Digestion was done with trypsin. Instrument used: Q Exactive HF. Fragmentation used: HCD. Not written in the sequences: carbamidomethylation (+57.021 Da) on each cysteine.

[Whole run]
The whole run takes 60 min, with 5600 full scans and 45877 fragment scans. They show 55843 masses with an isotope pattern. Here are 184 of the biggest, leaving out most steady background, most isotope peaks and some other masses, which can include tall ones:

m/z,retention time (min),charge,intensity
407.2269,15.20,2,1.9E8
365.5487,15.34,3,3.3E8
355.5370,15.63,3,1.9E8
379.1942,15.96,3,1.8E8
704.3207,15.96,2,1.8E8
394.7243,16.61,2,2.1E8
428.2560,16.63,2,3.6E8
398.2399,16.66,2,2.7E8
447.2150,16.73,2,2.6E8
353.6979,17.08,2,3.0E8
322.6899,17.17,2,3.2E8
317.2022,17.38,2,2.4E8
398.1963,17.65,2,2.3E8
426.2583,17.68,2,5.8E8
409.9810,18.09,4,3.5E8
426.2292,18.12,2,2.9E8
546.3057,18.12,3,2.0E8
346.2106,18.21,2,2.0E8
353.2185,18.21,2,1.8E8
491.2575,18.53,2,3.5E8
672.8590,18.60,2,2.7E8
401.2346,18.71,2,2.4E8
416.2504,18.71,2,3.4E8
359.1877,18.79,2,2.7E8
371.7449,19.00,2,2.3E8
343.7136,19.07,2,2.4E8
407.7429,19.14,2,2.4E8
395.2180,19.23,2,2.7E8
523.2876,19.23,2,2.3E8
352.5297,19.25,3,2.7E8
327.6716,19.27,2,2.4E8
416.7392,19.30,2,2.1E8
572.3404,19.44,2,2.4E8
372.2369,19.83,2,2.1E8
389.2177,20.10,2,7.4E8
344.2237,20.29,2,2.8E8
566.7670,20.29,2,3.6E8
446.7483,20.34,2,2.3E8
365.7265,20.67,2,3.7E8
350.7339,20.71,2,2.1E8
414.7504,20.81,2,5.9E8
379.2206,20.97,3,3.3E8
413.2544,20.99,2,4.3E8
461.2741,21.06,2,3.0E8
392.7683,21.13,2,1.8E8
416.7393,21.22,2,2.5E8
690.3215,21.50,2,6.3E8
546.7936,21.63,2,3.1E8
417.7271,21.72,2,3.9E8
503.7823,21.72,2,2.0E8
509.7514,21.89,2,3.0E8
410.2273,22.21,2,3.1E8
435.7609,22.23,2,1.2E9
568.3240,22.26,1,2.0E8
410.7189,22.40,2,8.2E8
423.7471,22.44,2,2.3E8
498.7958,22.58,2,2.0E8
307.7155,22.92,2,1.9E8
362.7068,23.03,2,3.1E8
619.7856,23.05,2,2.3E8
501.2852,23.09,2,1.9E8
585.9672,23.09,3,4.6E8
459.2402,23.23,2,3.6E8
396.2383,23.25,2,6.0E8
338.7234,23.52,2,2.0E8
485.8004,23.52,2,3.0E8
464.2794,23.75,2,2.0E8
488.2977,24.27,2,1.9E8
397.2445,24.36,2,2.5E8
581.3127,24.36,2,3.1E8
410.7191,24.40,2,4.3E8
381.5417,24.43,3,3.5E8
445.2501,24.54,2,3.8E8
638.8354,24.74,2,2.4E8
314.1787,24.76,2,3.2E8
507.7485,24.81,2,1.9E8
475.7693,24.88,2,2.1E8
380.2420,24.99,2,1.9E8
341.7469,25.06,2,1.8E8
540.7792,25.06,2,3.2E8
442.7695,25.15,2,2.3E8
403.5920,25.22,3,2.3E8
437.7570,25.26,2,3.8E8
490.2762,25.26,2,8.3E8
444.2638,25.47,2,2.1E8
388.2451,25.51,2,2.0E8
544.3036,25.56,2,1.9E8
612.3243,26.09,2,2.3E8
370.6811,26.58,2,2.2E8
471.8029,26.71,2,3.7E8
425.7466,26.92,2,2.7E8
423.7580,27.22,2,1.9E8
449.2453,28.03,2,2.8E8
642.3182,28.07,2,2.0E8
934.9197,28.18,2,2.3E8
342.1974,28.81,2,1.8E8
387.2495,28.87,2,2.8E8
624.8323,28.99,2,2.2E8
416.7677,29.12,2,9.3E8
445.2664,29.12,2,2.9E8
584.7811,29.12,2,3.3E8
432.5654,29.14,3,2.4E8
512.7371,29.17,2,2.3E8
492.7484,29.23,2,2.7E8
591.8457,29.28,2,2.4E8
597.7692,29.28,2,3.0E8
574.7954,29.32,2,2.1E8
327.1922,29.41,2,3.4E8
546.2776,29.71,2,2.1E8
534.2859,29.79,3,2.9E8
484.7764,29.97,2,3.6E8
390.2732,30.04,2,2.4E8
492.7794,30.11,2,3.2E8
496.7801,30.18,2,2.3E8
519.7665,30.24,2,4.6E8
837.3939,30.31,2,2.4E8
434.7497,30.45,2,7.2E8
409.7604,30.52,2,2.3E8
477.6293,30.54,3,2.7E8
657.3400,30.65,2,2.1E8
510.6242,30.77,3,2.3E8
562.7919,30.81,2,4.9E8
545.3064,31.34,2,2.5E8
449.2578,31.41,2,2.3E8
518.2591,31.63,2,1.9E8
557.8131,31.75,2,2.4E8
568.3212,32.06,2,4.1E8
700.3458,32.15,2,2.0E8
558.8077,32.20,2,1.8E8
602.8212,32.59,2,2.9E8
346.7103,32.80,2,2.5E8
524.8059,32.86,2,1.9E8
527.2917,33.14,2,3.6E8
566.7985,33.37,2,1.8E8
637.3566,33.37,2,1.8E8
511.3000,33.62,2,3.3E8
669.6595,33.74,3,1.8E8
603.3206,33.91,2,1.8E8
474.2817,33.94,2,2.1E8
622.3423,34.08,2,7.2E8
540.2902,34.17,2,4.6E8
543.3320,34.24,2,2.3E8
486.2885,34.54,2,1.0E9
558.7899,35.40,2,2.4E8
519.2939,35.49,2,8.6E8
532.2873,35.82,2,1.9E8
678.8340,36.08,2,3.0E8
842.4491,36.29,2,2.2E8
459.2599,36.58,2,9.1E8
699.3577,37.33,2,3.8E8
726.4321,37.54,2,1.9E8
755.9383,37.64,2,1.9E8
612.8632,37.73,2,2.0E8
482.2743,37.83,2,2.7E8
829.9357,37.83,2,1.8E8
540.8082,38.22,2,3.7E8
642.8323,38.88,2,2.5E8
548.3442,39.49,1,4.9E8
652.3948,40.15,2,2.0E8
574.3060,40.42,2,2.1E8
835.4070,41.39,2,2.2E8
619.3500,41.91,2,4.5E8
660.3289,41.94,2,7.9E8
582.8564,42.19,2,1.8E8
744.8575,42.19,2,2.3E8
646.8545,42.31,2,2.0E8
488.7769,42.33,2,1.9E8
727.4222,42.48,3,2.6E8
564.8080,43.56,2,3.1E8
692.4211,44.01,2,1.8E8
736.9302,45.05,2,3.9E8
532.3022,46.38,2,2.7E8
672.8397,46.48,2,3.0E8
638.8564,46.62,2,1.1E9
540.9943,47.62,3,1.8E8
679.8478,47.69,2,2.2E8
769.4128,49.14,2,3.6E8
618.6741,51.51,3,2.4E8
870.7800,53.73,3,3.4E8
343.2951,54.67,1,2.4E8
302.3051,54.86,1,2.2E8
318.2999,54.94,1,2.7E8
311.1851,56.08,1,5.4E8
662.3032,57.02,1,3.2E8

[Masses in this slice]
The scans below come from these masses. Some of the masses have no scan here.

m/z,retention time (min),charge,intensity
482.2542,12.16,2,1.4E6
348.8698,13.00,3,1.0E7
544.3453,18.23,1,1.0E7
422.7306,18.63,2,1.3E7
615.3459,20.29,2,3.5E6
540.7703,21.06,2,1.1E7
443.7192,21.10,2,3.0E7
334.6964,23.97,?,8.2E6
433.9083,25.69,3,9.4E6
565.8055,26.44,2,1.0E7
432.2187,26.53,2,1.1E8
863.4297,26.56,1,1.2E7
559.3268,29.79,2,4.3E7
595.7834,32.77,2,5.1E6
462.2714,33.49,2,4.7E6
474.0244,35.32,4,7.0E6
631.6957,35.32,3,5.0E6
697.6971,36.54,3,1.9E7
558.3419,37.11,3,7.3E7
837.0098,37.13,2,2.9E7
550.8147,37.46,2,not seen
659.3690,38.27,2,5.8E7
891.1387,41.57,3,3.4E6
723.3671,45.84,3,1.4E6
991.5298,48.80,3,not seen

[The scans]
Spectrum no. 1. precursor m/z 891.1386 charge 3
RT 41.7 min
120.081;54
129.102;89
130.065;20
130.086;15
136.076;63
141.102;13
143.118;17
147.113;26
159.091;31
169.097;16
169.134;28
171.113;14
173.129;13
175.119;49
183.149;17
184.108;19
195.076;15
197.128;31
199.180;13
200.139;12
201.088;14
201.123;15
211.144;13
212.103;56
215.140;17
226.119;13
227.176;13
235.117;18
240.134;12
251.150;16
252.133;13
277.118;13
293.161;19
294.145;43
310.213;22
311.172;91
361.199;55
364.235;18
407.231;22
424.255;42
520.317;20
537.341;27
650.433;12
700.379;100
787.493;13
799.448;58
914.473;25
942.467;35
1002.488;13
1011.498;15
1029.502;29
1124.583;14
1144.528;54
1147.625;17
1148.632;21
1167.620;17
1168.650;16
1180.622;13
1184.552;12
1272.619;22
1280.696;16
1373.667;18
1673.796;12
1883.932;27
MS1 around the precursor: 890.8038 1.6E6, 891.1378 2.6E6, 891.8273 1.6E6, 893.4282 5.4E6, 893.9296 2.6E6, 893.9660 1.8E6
Fragment matches:
- y1 +R, 175.12
- y2 +W, 361.20
- y5 +PLE, 700.38
- y6 +V, 799.45
- y7 +D, 914.47
- y8 +D, 1029.50
- y9 +D, 1144.53
- y10 +K, 1272.62
- y11 +T, 1373.67
- y14 +GGW, 1673.80
- y16 +PL, 1883.93
- y16 2+, 942.47
- y20 2+, 1180.62
- b2 +NP, 212.10
- b3 +V, 311.17
- b4 +L, 424.26
- b5 +L, 537.34
- y8-H2O, 1011.50
- y17-NH3 2+, 1002.49
- b2-NH3, 195.08
- b3-H2O, 293.16
- b3-NH3, 294.15
- b4-NH3, 407.23
- b5-NH3, 520.32
- a2, 184.11
- int(LG-CO), 143.12
- int(PV-CO), 169.13
- int(LG), 171.11
- int(PL-CO), 183.15
- int(PV), 197.13
- int(LL-CO), 199.18
- int(PL), 211.14
- int(LL), 227.18
- int(HP), 235.12
- int(LH), 251.15
- int(PVL), 310.21
- int(LLH), 364.24
- imm W, 159.09
Suggested sequence: NPVLLLHPLGGWTKDDDVPLEWR as its M+1 isotope - 0.99

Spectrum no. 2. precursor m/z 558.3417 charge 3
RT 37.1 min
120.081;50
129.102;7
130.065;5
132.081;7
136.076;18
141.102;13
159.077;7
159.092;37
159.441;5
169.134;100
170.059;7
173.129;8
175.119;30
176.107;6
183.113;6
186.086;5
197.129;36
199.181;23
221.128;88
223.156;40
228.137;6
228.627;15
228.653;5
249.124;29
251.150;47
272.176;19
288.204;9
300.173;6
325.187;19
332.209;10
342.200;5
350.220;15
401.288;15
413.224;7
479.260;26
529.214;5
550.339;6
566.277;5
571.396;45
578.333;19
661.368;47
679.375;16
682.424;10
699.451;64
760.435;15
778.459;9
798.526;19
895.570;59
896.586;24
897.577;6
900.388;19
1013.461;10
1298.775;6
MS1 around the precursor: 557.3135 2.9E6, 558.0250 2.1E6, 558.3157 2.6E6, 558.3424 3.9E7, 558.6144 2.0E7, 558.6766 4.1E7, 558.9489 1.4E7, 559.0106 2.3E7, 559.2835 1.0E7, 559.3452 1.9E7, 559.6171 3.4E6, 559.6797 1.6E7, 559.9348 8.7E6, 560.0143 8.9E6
Fragment matches:
- y1 +R, 175.12
- y2 +L, 288.20
- y3 +L, 401.29
- y5 +GI, 571.40
- y6 +Q, 699.45
- y7 +V, 798.53
- y8 +P, 895.57
- b2 +HI, 251.15
- b3 +V, 350.22
- b4 +E, 479.26
- b5 +V, 578.33
- b6 +T, 679.38
- b7 +V, 778.46
- y6-NH3, 682.42
- b3-H2O, 332.21
- b6-H2O, 661.37
- b7-H2O, 760.44
- a2, 223.16
- a5, 550.34
- int(VP-CO), 169.13
- int(QG), 186.09
- int(VP), 197.13
- int(VQ), 228.14
- int(PVQ), 325.19
Suggested sequence: HIVEVTVPVQGILLR - 0.99

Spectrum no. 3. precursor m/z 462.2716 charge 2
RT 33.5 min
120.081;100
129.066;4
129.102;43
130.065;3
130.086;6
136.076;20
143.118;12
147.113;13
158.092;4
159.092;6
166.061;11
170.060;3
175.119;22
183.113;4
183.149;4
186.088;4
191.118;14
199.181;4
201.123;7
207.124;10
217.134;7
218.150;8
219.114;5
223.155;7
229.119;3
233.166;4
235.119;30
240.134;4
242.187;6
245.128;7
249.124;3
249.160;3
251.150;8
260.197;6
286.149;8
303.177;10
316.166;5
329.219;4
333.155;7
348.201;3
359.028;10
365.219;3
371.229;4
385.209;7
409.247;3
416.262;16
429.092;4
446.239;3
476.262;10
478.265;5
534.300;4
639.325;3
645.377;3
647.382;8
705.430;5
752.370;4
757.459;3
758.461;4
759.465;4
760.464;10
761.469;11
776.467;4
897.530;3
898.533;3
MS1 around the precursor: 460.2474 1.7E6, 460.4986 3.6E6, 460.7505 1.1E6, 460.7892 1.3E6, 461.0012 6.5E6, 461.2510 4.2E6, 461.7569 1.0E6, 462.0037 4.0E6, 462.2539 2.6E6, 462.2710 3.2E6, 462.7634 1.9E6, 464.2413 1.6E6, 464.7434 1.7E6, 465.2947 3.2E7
Fragment matches:
- y1 +K, 147.11
- y2 +I, 260.20
- y6, 705.43
- y7 +A, 776.47
- b2 +FA, 219.11
- y1-H2O, 129.10
- y1-NH3, 130.09
- y2-H2O, 242.19
- a2, 191.12
- int(ANF), 333.16
- int(ANFL), 446.24
- imm F, 120.08
Suggested sequence: FAANFLIK - 0.95

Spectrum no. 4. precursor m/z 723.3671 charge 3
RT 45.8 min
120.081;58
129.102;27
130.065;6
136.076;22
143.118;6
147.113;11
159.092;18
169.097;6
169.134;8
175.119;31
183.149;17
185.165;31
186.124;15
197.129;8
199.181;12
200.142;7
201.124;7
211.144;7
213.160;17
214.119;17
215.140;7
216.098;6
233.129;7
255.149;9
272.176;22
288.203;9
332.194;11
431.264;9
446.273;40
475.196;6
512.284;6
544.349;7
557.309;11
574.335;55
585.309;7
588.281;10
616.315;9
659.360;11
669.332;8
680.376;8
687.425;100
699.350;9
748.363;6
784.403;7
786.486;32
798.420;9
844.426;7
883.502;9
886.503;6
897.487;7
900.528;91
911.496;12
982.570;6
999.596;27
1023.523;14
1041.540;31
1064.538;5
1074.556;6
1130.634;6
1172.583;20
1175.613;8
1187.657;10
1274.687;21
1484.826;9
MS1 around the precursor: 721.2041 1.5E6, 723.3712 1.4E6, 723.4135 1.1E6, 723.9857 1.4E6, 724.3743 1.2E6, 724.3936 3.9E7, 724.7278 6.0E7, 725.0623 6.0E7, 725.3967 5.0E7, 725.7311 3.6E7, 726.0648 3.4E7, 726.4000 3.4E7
Fragment matches:
- y1 +K, 147.11
- y3 +GQ, 332.19
- y4 +V, 431.26
- y5 +I, 544.35
- y8 +DQV, 886.50
- y10 +GM, 1074.56
- y11 +T, 1175.61
- b2 +QS, 216.10
- b7, 748.36
- y1-H2O, 129.10
- b6-H2O, 616.32
- b8-NH3, 844.43
- imm F, 120.08
Suggested sequence: QSAFVTNLMTGMDQVIVGQK as its M+1 isotope - 0.90

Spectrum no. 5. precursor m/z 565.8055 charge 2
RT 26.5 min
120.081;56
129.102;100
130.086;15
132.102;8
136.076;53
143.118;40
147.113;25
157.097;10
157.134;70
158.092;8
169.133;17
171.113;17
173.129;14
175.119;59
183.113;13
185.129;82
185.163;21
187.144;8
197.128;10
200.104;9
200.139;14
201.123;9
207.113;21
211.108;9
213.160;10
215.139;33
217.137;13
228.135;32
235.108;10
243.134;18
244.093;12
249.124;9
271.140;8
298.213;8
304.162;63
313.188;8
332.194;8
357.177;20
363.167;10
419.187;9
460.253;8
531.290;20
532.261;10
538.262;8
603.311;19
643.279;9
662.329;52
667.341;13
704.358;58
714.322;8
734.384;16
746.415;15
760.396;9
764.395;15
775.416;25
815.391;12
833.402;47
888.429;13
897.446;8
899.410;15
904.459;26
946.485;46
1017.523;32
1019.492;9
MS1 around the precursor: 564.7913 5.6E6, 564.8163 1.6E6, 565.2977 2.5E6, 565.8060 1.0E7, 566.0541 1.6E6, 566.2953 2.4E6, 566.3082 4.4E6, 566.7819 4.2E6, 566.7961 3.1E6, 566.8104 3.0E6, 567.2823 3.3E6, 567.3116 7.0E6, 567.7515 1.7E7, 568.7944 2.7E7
Fragment matches:
- y1 +R, 175.12
- y2 +E, 304.16
- y3 +D, 419.19
- y5 +AI, 603.31
- y6 +T, 704.36
- y7 +E, 833.40
- y8 +L, 946.49
- y9 +A, 1017.52
- b2 +IA, 185.13
- b3 +L, 298.21
- y1-NH3, 158.09
- y7-H2O, 815.39
- a2, 157.13
Suggested sequence: IALETAIDER - 0.99

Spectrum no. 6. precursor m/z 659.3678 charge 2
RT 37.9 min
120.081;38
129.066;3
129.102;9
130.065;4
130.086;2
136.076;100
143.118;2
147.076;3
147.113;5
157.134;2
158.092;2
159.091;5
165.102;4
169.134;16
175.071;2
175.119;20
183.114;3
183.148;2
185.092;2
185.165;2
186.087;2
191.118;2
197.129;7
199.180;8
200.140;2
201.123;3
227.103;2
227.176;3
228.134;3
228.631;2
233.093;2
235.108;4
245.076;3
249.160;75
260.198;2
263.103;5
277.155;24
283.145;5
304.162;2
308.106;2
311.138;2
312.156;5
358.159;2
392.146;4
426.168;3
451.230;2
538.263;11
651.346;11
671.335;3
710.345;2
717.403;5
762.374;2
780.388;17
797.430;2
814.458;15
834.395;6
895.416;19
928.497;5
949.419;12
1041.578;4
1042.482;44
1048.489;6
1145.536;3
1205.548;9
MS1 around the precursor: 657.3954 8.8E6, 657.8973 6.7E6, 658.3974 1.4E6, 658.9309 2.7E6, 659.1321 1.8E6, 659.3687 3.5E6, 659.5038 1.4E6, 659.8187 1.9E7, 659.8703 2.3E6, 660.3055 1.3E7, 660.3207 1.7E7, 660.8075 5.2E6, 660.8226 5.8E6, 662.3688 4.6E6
Fragment matches:
- y1 +R, 175.12
- y6, 717.40
- y7 +P, 814.46
- y8 +N, 928.50
- y9 +L, 1041.58
- b2 +YI, 277.16
- y1-NH3, 158.09
- y7-NH3, 797.43
- a2, 249.16
- int(NA), 186.09
- int(IL-CO), 199.18
- int(LN-CO), 200.14
- int(IL), 227.18
- int(LN), 228.13
- imm F, 120.08
- imm Y, 136.08
Suggested sequence: YILNPPFLNAR - 0.99
Another precursor seems to contribute: LYFDELSFER, charge 2, m/z 659.82; its peaks: y2 304.16, y3 451.23, y4 538.26, y5 651.35, y6 780.39, y7 895.42, y8 1042.48, y9 1205.55

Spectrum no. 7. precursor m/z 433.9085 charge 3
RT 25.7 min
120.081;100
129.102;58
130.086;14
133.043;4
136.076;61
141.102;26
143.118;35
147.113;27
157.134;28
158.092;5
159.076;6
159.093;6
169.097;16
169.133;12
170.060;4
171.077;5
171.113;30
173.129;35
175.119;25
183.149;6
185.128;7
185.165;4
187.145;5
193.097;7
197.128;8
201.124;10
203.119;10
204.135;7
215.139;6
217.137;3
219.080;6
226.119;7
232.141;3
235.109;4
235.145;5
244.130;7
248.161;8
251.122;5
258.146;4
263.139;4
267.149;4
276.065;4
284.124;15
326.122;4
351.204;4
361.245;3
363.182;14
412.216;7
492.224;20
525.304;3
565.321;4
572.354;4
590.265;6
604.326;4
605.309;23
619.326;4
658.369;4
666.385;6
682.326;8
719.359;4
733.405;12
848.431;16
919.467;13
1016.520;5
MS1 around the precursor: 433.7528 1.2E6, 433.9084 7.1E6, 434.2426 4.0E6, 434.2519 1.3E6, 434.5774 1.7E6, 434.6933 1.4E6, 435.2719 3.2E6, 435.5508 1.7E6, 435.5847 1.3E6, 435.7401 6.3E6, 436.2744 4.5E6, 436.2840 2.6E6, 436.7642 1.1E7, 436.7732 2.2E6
Fragment matches:
- y1 +R, 175.12
- y2 +G, 232.14
- y3 +M, 363.18
- y4 +E, 492.22
- y5 +I, 605.31
- y6 +K, 733.41
- y7 +D, 848.43
- y8 +A, 919.47
- y9 +P, 1016.52
- b2 +IG, 171.11
- y1-NH3, 158.09
- a2, 143.12
- int(PAD), 284.12
- int(PADK), 412.22
- int(PADKI), 525.30
Suggested sequence: IGLPADKIEMGR - 0.99

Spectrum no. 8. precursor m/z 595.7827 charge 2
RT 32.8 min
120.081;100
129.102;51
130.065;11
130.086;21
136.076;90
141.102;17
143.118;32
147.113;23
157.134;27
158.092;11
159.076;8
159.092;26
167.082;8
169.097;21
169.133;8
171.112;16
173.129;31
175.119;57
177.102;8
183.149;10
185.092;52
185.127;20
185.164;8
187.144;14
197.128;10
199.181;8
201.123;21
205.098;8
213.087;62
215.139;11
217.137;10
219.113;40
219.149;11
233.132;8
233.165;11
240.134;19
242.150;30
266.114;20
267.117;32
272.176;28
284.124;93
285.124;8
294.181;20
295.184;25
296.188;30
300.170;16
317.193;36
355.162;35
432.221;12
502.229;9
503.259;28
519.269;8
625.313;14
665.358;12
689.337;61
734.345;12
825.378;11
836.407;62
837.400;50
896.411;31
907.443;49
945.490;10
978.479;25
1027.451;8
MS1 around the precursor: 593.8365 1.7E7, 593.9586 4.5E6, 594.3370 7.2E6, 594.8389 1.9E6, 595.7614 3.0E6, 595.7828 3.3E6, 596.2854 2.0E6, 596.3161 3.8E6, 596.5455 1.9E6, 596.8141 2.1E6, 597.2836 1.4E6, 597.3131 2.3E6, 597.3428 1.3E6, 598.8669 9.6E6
Fragment matches:
- y1 +R, 175.12
- y3 +AA, 317.19
- y4 +D, 432.22
- y5 +A, 503.26
- y6 +W, 689.34
- y7 +F, 836.41
- y8 +A, 907.44
- y9 +A, 978.48
- b2 +DP, 213.09
- b3 +A, 284.12
- b4 +A, 355.16
- b5 +F, 502.23
- y1-NH3, 158.09
- y3-NH3, 300.17
- b3-H2O, 266.11
- a2, 185.09
- int(PA-CO), 141.10
- int(PA), 169.10
- int(AF), 219.11
- int(PAA), 240.13
- imm F, 120.08
- imm W, 159.09
Suggested sequence: DPAAFWADAAR - 0.99

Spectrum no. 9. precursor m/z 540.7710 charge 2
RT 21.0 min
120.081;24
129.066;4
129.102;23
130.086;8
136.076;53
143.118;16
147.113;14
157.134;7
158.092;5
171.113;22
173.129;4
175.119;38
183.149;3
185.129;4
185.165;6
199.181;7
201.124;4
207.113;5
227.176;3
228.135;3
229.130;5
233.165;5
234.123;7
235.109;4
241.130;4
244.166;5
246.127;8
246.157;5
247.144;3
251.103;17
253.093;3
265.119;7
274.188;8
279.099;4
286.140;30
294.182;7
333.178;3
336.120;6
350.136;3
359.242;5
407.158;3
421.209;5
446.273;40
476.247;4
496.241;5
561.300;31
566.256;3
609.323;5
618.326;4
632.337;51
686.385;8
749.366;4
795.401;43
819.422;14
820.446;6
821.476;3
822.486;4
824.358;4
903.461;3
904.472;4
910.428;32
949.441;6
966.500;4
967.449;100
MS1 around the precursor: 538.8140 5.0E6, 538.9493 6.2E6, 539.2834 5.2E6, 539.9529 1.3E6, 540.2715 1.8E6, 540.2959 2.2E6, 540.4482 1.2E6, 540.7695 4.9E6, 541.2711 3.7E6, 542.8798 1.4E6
Fragment matches:
- y1 +R, 175.12
- y2 +A, 246.16
- y3 +I, 359.24
- y4 +S, 446.27
- y5 +D, 561.30
- y6 +A, 632.34
- y7 +Y, 795.40
- y8 +D, 910.43
- y9 +G, 967.45
- b2 +IG, 171.11
- b3 +D, 286.14
- y1-NH3, 158.09
- y2-NH3, 229.13
- y9-H2O, 949.44
- a2, 143.12
- int(IA-CO), 157.13
- int(SI-CO), 173.13
- int(IA), 185.13
- int(SI), 201.12
- int(YA-CO), 207.11
- int(YA), 235.11
- int(DY-CO), 251.10
- int(DY), 279.10
- int(GDY), 336.12
- int(DYA), 350.14
- int(GDYA), 407.16
- imm Y, 136.08
Suggested sequence: IGDYADSIAR - 0.99

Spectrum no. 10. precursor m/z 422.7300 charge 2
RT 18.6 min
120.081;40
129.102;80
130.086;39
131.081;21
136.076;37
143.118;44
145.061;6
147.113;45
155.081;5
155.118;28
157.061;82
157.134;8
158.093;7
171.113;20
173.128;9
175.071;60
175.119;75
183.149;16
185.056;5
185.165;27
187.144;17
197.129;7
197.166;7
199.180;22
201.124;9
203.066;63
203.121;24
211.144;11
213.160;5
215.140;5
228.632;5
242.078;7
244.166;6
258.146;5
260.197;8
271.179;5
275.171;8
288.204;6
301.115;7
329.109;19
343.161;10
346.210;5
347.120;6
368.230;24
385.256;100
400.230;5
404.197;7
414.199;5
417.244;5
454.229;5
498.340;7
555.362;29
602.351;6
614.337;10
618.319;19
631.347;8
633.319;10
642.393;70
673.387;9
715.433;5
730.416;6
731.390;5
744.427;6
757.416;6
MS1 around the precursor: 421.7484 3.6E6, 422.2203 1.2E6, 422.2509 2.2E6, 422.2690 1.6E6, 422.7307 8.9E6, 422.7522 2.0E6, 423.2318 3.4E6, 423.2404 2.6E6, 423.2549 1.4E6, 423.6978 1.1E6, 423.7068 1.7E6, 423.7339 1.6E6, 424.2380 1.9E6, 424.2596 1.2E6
Fragment matches:
- y1 +R, 175.12
- y2 +L, 288.20
- y3 +P, 385.26
- y4 +I, 498.34
- y5 +G, 555.36
- y6 +S, 642.39
- y7 +D, 757.42
- b2 +SD, 203.07
- b4 +SG, 347.12
- y1-NH3, 158.09
- y2-NH3, 271.18
- y3-NH3, 368.23
- b2-H2O, 185.06
- b4-H2O, 329.11
- a2, 175.07
- int(SGI), 258.15
Suggested sequence: SDSGIPLR - 0.99

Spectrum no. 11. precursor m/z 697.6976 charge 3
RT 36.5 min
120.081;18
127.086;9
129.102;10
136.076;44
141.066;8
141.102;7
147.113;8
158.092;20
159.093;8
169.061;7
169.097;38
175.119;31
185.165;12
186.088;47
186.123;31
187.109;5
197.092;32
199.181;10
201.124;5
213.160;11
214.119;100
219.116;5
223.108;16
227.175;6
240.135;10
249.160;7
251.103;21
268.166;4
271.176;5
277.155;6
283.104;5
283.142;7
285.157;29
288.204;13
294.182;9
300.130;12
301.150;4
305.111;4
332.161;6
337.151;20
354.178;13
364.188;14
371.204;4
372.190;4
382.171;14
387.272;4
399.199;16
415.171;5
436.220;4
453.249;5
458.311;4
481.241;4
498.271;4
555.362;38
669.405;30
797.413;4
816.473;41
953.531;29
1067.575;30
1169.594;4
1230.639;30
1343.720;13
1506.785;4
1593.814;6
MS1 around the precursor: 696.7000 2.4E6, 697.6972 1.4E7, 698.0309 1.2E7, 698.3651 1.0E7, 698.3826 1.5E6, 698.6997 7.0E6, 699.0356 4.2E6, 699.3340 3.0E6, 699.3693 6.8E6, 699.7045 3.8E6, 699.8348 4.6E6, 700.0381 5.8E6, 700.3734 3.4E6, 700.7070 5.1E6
Fragment matches:
- y1 +R, 175.12
- y2 +L, 288.20
- y3 +V, 387.27
- y4 +A, 458.31
- y5 +P, 555.36
- y6 +N, 669.41
- y7 +F, 816.47
- y8 +H, 953.53
- y9 +N, 1067.58
- y10 +Y, 1230.64
- y11 +L, 1343.72
- y12 +Y, 1506.79
- y13 +S, 1593.81
- y13 2+, 797.41
- b2 +VN, 214.12
- b3 +A, 285.16
- b4 +N, 399.20
- b5 +V, 498.27
- y1-NH3, 158.09
- y2-NH3, 271.18
- b2-NH3, 197.09
- b4-NH3, 382.17
- b5-NH3, 481.24
- a2, 186.12
- a4, 371.20
- int(PA-CO), 141.10
- int(PA), 169.10
- int(VL-CO), 185.17
- int(NA), 186.09
- int(VS), 187.11
- int(VL), 213.16
- int(SY-CO), 223.11
- int(YL-CO), 249.16
- int(SY), 251.10
- int(PAV), 268.17
- int(YL), 277.16
- int(NPA), 283.14
- int(NAN), 300.13
- int(NVS), 301.15
- int(SYL), 364.19
- int(ANVS), 372.19
- int(YNH), 415.17
- imm F, 120.08
- imm Y, 136.08
Suggested sequence: VNANVSYLYNHFNPAVLR - 0.99

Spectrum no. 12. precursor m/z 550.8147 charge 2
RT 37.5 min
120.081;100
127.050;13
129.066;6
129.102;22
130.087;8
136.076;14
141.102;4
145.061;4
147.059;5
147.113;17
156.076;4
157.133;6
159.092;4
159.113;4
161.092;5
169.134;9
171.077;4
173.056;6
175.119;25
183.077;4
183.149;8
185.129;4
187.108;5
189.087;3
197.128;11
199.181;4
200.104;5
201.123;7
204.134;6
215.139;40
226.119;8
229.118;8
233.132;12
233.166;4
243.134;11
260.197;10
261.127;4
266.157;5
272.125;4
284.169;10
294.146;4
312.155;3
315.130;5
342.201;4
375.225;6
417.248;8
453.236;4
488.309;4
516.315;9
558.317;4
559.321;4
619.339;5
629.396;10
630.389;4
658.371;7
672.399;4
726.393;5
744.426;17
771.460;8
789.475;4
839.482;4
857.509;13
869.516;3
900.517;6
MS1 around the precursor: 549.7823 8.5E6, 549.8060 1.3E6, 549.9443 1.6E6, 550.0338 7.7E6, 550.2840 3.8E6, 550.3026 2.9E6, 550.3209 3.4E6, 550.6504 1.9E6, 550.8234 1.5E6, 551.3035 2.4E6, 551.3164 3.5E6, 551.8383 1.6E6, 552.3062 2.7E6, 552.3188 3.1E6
Fragment matches:
- y1 +K, 147.11
- y2 +I, 260.20
- y3 +D, 375.23
- y4 +I, 488.31
- y7 +STL, 789.48
- b3 +[-17.0265]-QTV, 312.16
- y1-H2O, 129.10
- y1-NH3, 130.09
- y7-H2O, 771.46
- b3-H2O, 294.15
Suggested sequence: [-17.0265]-QTVSTLIDIK - 0.90

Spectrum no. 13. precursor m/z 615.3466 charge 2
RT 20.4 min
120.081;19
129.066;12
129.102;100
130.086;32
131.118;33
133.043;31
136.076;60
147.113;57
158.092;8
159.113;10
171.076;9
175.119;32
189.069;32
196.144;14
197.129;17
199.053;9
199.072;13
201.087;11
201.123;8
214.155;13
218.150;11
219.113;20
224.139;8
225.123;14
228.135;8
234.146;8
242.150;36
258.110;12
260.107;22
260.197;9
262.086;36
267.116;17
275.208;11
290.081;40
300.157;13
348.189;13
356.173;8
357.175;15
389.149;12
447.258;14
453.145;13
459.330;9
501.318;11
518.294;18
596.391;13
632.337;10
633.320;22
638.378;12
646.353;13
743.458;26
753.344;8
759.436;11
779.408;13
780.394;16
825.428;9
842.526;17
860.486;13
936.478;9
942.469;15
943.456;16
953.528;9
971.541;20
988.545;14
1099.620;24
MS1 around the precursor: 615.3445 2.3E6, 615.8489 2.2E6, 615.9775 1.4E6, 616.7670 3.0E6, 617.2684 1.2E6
Fragment matches:
- y1 +K, 147.11
- y2 +S, 234.15
- y3 +N, 348.19
- y6 +NAL, 646.35
- y7 +L, 759.44
- y8 +T, 860.49
- y9 +Q, 988.55
- b2 +LQ, 242.15
- y1-H2O, 129.10
- y1-NH3, 130.09
- b2-H2O, 224.14
- b2-NH3, 225.12
- a2, 214.16
Suggested sequence: LQQTLNALNSK - 0.99
Another precursor seems to contribute: CEYFNAGGSVK, charge 2, m/z 616.27; its peaks: b2 290.08, y5 447.26, b3 453.15, y6 518.29, y7 632.34, y8 779.41, y9 942.47

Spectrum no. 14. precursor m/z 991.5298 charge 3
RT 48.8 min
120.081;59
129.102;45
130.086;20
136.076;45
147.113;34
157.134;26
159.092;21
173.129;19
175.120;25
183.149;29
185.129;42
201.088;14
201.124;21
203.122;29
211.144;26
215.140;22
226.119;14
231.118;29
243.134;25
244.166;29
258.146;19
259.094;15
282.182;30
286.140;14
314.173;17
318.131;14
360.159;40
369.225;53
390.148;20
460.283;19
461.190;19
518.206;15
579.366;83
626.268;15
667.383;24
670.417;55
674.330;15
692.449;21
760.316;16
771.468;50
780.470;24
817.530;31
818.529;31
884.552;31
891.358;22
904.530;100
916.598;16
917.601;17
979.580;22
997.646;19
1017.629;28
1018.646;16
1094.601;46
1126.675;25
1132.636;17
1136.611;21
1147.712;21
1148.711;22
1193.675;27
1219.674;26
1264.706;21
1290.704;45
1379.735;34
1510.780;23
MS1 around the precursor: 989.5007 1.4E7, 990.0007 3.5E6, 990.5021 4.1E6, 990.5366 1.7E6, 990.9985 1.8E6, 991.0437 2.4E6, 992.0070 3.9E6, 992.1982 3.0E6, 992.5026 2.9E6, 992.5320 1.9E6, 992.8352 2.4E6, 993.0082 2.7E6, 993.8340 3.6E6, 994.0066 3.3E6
Fragment matches:
- y1 +R, 175.12
- y8, 904.53
- y9 +I, 1017.63
- y10 +D, 1132.64
- y11 +S, 1219.67
- y12 +A, 1290.70
- b6, 667.38
- b7 +I, 780.47
- b2-H2O, 226.12
- int(IPA), 282.18
- int(LGD), 286.14
- imm F, 120.08
- imm Y, 136.08
Suggested sequence: KDNPLVIGLGDGENFIASDIPAIIAYTR - 0.90
Another precursor seems to contribute: VMELMDAVDTWIPLPPR, charge 2, m/z 992.01; its peaks: b2 231.12, b3 360.16, y3 369.23, y5 579.37, y6 692.45, y8 979.58, y9 1094.60, y10 1193.68, y11 1264.71, y12 1379.74, y13 1510.78

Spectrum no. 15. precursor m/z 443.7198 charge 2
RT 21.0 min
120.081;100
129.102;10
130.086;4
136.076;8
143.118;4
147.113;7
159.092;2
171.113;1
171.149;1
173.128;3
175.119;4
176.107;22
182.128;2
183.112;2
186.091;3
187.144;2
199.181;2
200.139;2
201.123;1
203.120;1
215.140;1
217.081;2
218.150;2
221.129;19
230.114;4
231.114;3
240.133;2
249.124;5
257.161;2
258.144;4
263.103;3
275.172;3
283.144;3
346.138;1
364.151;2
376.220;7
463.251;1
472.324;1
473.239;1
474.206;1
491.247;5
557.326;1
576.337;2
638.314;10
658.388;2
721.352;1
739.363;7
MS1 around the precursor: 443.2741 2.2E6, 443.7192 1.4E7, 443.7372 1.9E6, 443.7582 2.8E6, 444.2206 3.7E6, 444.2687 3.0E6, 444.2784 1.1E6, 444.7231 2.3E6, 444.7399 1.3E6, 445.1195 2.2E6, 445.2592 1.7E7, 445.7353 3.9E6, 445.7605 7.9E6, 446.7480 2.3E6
Fragment matches:
- y1 +K, 147.11
- y2 +Q, 275.17
- y3 +T, 376.22
- y4 +D, 491.25
- y5 +F, 638.31
- y6 +T, 739.36
- b2 +FT, 249.12
- y1-H2O, 129.10
- y1-NH3, 130.09
- y2-H2O, 257.16
- y2-NH3, 258.14
- y4-H2O, 473.24
- y6-H2O, 721.35
- b2-H2O, 231.11
- a2, 221.13
- int(DT), 217.08
- int(TQ), 230.11
- int(FD), 263.10
- int(TFD-H2O), 346.14
- int(TFD), 364.15
- imm F, 120.08
Suggested sequence: FTFDTQK - 0.99

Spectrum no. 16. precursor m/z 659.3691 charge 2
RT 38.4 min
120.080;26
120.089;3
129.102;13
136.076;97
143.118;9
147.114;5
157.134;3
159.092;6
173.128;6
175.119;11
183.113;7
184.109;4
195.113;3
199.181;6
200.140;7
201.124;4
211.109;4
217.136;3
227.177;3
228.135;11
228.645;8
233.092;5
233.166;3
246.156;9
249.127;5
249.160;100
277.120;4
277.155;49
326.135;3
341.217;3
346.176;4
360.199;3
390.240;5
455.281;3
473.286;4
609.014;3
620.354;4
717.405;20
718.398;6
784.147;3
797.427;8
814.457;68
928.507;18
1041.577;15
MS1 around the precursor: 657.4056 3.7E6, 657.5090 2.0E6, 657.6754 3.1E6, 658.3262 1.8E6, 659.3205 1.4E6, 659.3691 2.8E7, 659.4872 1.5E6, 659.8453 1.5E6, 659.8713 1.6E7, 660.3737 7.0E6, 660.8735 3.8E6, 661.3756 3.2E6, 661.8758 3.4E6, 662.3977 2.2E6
The same precursor as scan 6. Recurring here: that scan's b2, y1, y6, y7, y8 and y9.
Fragment matches:
- y1 +R, 175.12
- y2 +A, 246.16
- y3 +N, 360.20
- y4 +L, 473.29
- y5 +F, 620.35
- y6 +P, 717.41
- y7 +P, 814.46
- y8 +N, 928.51
- y9 +L, 1041.58
- b2 +YI, 277.16
- b3 +L, 390.24
- y7-NH3, 797.43
- a2, 249.16
- int(PP), 195.11
- int(IL-CO), 199.18
- int(LN-CO), 200.14
- int(IL), 227.18
- int(LN), 228.14
- int(ILN), 341.22
- imm F, 120.08
- imm Y, 136.08
Suggested sequence: YILNPPFLNAR - 0.99

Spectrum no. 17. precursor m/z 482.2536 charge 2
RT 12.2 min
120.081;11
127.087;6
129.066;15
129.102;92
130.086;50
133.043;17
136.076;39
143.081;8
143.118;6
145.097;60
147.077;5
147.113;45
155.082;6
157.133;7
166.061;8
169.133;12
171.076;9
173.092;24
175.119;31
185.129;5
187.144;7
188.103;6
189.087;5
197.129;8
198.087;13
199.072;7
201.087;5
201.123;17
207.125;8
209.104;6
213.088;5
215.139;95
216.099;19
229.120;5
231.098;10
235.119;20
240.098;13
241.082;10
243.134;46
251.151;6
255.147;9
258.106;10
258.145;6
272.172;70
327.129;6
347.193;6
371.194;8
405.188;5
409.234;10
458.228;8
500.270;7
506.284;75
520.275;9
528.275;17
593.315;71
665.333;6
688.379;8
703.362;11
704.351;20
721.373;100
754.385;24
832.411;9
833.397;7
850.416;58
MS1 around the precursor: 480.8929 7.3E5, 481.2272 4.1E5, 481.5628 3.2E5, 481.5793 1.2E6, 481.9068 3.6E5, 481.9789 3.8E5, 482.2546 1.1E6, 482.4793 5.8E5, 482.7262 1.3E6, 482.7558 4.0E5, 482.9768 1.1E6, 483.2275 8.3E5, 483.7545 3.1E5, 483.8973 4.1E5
Fragment matches:
- y1 +R, 175.12
- y2 +P, 272.17
- y3 +H, 409.23
- y4 +P, 506.28
- y5 +S, 593.32
- y6 +Q, 721.37
- y7 +E, 850.42
- b2 +IE, 243.13
- b3 +Q, 371.19
- b4 +S, 458.23
- y2-NH3, 255.15
- y6-H2O, 703.36
- y6-NH3, 704.35
- y7-H2O, 832.41
- y7-NH3, 833.40
- a2, 215.14
- int(QS-CO), 188.10
- int(QS-H2O), 198.09
- int(PH-CO), 207.13
- int(QS), 216.10
- int(PH), 235.12
- int(EQ-H2O), 240.10
- int(EQ), 258.11
Suggested sequence: IEQSPHPR - 0.99

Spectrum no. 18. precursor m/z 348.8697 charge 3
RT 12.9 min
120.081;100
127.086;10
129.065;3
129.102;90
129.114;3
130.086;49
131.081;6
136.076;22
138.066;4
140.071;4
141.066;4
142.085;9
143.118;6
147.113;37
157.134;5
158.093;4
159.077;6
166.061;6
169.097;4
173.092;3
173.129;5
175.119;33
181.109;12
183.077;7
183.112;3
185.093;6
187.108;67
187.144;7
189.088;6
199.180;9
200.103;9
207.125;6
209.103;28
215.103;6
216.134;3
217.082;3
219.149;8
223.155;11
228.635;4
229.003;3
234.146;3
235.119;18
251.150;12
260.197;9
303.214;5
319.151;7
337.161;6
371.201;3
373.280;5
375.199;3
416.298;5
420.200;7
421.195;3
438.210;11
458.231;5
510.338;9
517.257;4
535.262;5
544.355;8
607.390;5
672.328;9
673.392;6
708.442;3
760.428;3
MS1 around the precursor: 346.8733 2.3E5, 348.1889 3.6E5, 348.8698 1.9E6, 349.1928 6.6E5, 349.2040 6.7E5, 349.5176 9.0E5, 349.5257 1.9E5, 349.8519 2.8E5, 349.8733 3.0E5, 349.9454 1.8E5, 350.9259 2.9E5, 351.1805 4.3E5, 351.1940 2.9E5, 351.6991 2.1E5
Fragment matches:
- y1 +K, 147.11
- y2 +L, 260.20
- y3 +I, 373.28
- y3 2+, 187.14
- y4 +H, 510.34
- y5 +P, 607.39
- y6 +T, 708.44
- b2 +HA, 209.10
- b3 +Q, 337.16
- b4 +T, 438.21
- b5 +P, 535.26
- b6 +H, 672.33
- y1-H2O, 129.10
- y1-NH3, 130.09
- b3-H2O, 319.15
- b4-H2O, 420.20
- b5-H2O, 517.26
- a2, 181.11
Suggested sequence: HAQTPHILK - 0.50; or HAQTPHIIK - 0.50
These differ only by I and L, which have the same mass.

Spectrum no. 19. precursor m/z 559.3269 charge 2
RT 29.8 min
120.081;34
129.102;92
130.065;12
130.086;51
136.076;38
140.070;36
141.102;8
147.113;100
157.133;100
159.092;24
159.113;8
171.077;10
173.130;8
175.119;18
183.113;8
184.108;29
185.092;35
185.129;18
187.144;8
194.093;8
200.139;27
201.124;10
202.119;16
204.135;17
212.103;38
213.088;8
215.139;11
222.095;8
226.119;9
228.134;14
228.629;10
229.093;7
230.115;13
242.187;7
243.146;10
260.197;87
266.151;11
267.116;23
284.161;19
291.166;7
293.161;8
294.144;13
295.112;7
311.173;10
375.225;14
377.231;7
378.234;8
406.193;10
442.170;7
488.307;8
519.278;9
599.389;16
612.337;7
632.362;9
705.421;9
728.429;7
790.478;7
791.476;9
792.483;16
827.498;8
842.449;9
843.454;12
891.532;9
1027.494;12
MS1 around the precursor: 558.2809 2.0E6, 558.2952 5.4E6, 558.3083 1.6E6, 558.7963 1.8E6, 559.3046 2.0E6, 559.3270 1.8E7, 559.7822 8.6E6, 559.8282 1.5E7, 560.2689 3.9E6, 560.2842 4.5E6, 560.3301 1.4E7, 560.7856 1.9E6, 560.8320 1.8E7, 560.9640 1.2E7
Compared with scan 12, the neutral mass is about 17.02 Da heavier. The peaks in common include scan 12's y1, y2, y3 and y4.
Fragment matches:
- y1 +K, 147.11
- y2 +I, 260.20
- y3 +D, 375.23
- y4 +I, 488.31
- b2 +QT, 230.12
- y1-H2O, 129.10
- y1-NH3, 130.09
- y2-H2O, 242.19
- b2-H2O, 212.10
- b2-NH3, 213.09
- b3-H2O, 311.17
- b6-H2O, 612.34
- a2, 202.12
Suggested sequence: QTVSTLIDIK - 0.99

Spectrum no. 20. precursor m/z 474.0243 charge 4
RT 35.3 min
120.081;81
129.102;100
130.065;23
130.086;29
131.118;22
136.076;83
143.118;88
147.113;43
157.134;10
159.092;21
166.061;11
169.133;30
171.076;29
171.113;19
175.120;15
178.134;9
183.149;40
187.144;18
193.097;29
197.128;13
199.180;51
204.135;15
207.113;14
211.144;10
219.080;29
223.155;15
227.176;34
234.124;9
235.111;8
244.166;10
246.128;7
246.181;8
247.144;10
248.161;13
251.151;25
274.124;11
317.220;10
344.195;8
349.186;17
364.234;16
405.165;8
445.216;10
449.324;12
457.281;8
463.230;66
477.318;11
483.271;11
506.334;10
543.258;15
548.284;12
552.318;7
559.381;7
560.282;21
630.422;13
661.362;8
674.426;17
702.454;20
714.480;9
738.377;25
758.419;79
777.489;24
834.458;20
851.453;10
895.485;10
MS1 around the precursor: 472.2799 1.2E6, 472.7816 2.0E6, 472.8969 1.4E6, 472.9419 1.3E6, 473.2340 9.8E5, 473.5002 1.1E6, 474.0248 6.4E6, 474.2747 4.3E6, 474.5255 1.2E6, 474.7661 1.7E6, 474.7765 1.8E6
Fragment matches:
- y1 +K, 147.11
- y2 +T, 248.16
- y5 +GGW, 548.28
- y6 +L, 661.36
- y7 +P, 758.42
- y8 +H, 895.49
- b3 +GYK, 349.19
- b4 +N, 463.23
- b5 +P, 560.28
- y1-H2O, 129.10
- y1-NH3, 130.09
- y10-H2O 2+, 552.32
- b4-H2O, 445.22
- b5-NH3, 543.26
- a2, 193.10
- int(LLH), 364.23
- int(LLLH), 477.32
- imm Y, 136.08
- imm W, 159.09
Suggested sequence: GYKNPVLLLHPLGGWTK - 0.99

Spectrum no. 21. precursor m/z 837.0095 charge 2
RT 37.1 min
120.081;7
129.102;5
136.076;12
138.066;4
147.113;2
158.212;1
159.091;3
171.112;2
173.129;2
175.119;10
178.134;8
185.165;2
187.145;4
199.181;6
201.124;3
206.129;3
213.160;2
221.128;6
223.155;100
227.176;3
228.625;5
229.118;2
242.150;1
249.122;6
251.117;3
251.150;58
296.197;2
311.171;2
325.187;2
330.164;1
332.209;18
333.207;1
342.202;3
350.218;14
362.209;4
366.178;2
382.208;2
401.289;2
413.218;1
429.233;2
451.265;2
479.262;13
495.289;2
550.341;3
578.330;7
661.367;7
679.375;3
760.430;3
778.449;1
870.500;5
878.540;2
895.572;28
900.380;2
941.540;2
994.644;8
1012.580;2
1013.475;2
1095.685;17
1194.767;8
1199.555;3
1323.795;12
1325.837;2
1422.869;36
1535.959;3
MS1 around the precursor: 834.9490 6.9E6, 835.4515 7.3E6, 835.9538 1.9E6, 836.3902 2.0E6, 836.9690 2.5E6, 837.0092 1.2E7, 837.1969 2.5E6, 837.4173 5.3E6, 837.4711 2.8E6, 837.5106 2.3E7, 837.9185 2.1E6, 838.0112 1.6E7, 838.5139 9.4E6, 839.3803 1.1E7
Same neutral mass as scan 2, at another charge and at about the same time. Recurring here: scan 2's b3, b4, b5, b6, b7, y1, y3 and y8.
Fragment matches:
- y1 +R, 175.12
- y3 +LL, 401.29
- y8, 895.57
- y9 +V, 994.64
- y10 +T, 1095.69
- y11 +V, 1194.77
- y12 +E, 1323.80
- y13 +V, 1422.87
- y14 +I, 1535.96
- b2 +HI, 251.15
- b3 +V, 350.22
- b4 +E, 479.26
- b5 +V, 578.33
- b6 +T, 679.38
- b7 +V, 778.45
- y8-NH3, 878.54
- b3-H2O, 332.21
- b6-H2O, 661.37
- b7-H2O, 760.43
- a2, 223.16
- a4, 451.27
- int(GI), 171.11
- int(VT-CO), 173.13
- int(IV-CO), 185.17
- int(IL-CO), 199.18
- int(VT), 201.12
- int(IV), 213.16
- int(IL), 227.18
- int(VE), 229.12
- int(VPV), 296.20
- int(PVQ), 325.19
- int(EVT), 330.16
- int(IVE), 342.20
- int(PVQG), 382.21
- int(VEVT), 429.23
- int(PVQGI), 495.29
Suggested sequence: HIVEVTVPVQGILLR - 0.99

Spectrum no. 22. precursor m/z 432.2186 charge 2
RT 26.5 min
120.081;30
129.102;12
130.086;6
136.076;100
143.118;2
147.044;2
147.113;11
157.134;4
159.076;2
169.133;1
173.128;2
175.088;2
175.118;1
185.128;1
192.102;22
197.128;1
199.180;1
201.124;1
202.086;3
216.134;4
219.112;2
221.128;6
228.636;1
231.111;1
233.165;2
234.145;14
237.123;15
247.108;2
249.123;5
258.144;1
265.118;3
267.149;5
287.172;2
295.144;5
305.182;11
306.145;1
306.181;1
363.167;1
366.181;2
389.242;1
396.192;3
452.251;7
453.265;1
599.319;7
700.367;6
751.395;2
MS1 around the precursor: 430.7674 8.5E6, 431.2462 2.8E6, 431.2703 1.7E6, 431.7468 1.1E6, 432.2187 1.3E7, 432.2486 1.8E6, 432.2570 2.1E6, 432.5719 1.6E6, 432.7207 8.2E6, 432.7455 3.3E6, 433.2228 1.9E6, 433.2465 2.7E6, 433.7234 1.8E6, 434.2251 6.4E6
Fragment matches:
- y1 +K, 147.11
- y2 +S, 234.15
- y3 +A, 305.18
- y4 +F, 452.25
- y5 +F, 599.32
- y6 +T, 700.37
- b2 +YT, 265.12
- y1-H2O, 129.10
- y1-NH3, 130.09
- y2-H2O, 216.13
- y3-H2O, 287.17
- b2-H2O, 247.11
- a2, 237.12
- int(AS), 159.08
- int(FA), 219.11
- int(TF-CO), 221.13
- int(TF-H2O), 231.11
- int(TF), 249.12
- int(FF-CO), 267.15
- int(FF), 295.14
- int(FAS), 306.15
- int(FFA), 366.18
- int(TFF), 396.19
- imm F, 120.08
- imm Y, 136.08
Suggested sequence: YTFFASK - 0.99

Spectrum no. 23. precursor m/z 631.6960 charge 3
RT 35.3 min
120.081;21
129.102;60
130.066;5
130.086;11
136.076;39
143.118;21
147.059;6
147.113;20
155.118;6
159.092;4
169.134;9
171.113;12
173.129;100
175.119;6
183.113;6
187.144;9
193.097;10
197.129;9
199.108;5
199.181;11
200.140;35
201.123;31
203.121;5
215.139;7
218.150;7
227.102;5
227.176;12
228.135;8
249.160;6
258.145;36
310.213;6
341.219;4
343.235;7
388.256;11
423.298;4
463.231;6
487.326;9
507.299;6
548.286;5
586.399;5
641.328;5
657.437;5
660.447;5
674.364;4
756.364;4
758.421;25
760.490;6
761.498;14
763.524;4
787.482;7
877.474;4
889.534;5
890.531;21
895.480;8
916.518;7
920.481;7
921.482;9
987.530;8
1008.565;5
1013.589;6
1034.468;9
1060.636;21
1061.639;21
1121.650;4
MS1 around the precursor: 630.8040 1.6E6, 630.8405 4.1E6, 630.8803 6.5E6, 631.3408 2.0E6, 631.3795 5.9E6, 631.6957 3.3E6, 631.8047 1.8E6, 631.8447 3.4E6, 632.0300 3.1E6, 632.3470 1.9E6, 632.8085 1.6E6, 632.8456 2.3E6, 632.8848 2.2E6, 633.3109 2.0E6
The same neutral mass as scan 20, in a different charge state and at about the same time. Recurring here: that scan's b4, y1, y5, y7 and y8.
Fragment matches:
- y1 +K, 147.11
- y5, 548.29
- y7 +PL, 758.42
- y8 +H, 895.48
- y9 +L, 1008.57
- y10 +L, 1121.65
- b4, 463.23
- y1-H2O, 129.10
- y1-NH3, 130.09
- y8-H2O, 877.47
- a2, 193.10
- imm Y, 136.08
- imm W, 159.09
Suggested sequence: GYKNPVLLLHPLGGWTK - 0.90

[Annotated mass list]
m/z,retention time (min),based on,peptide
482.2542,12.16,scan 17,IEQSPHPR
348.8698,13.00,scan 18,HAQTPHILK (I or L uncertain)
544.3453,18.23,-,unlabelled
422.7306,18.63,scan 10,SDSGIPLR
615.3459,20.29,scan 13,LQQTLNALNSK
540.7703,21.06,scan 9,IGDYADSIAR
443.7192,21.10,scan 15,FTFDTQK
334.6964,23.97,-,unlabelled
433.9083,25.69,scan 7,IGLPADKIEMGR
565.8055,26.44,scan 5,IALETAIDER
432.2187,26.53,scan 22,YTFFASK
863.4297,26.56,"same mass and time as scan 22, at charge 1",YTFFASK
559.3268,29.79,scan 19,QTVSTLIDIK
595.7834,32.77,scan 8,DPAAFWADAAR
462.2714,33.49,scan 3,FAANFLIK
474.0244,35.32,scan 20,GYKNPVLLLHPLGGWTK
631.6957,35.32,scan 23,GYKNPVLLLHPLGGWTK
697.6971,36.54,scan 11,VNANVSYLYNHFNPAVLR
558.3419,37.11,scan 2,HIVEVTVPVQGILLR
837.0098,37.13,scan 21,HIVEVTVPVQGILLR
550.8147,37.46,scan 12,[-17.0265]-QTVSTLIDIK
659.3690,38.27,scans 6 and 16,YILNPPFLNAR
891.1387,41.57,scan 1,NPVLLLHPLGGWTKDDDVPLEWR as its M+1 isotope
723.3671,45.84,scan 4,QSAFVTNLMTGMDQVIVGQK as its M+1 isotope
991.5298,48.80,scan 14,KDNPLVIGLGDGENFIASDIPAIIAYTR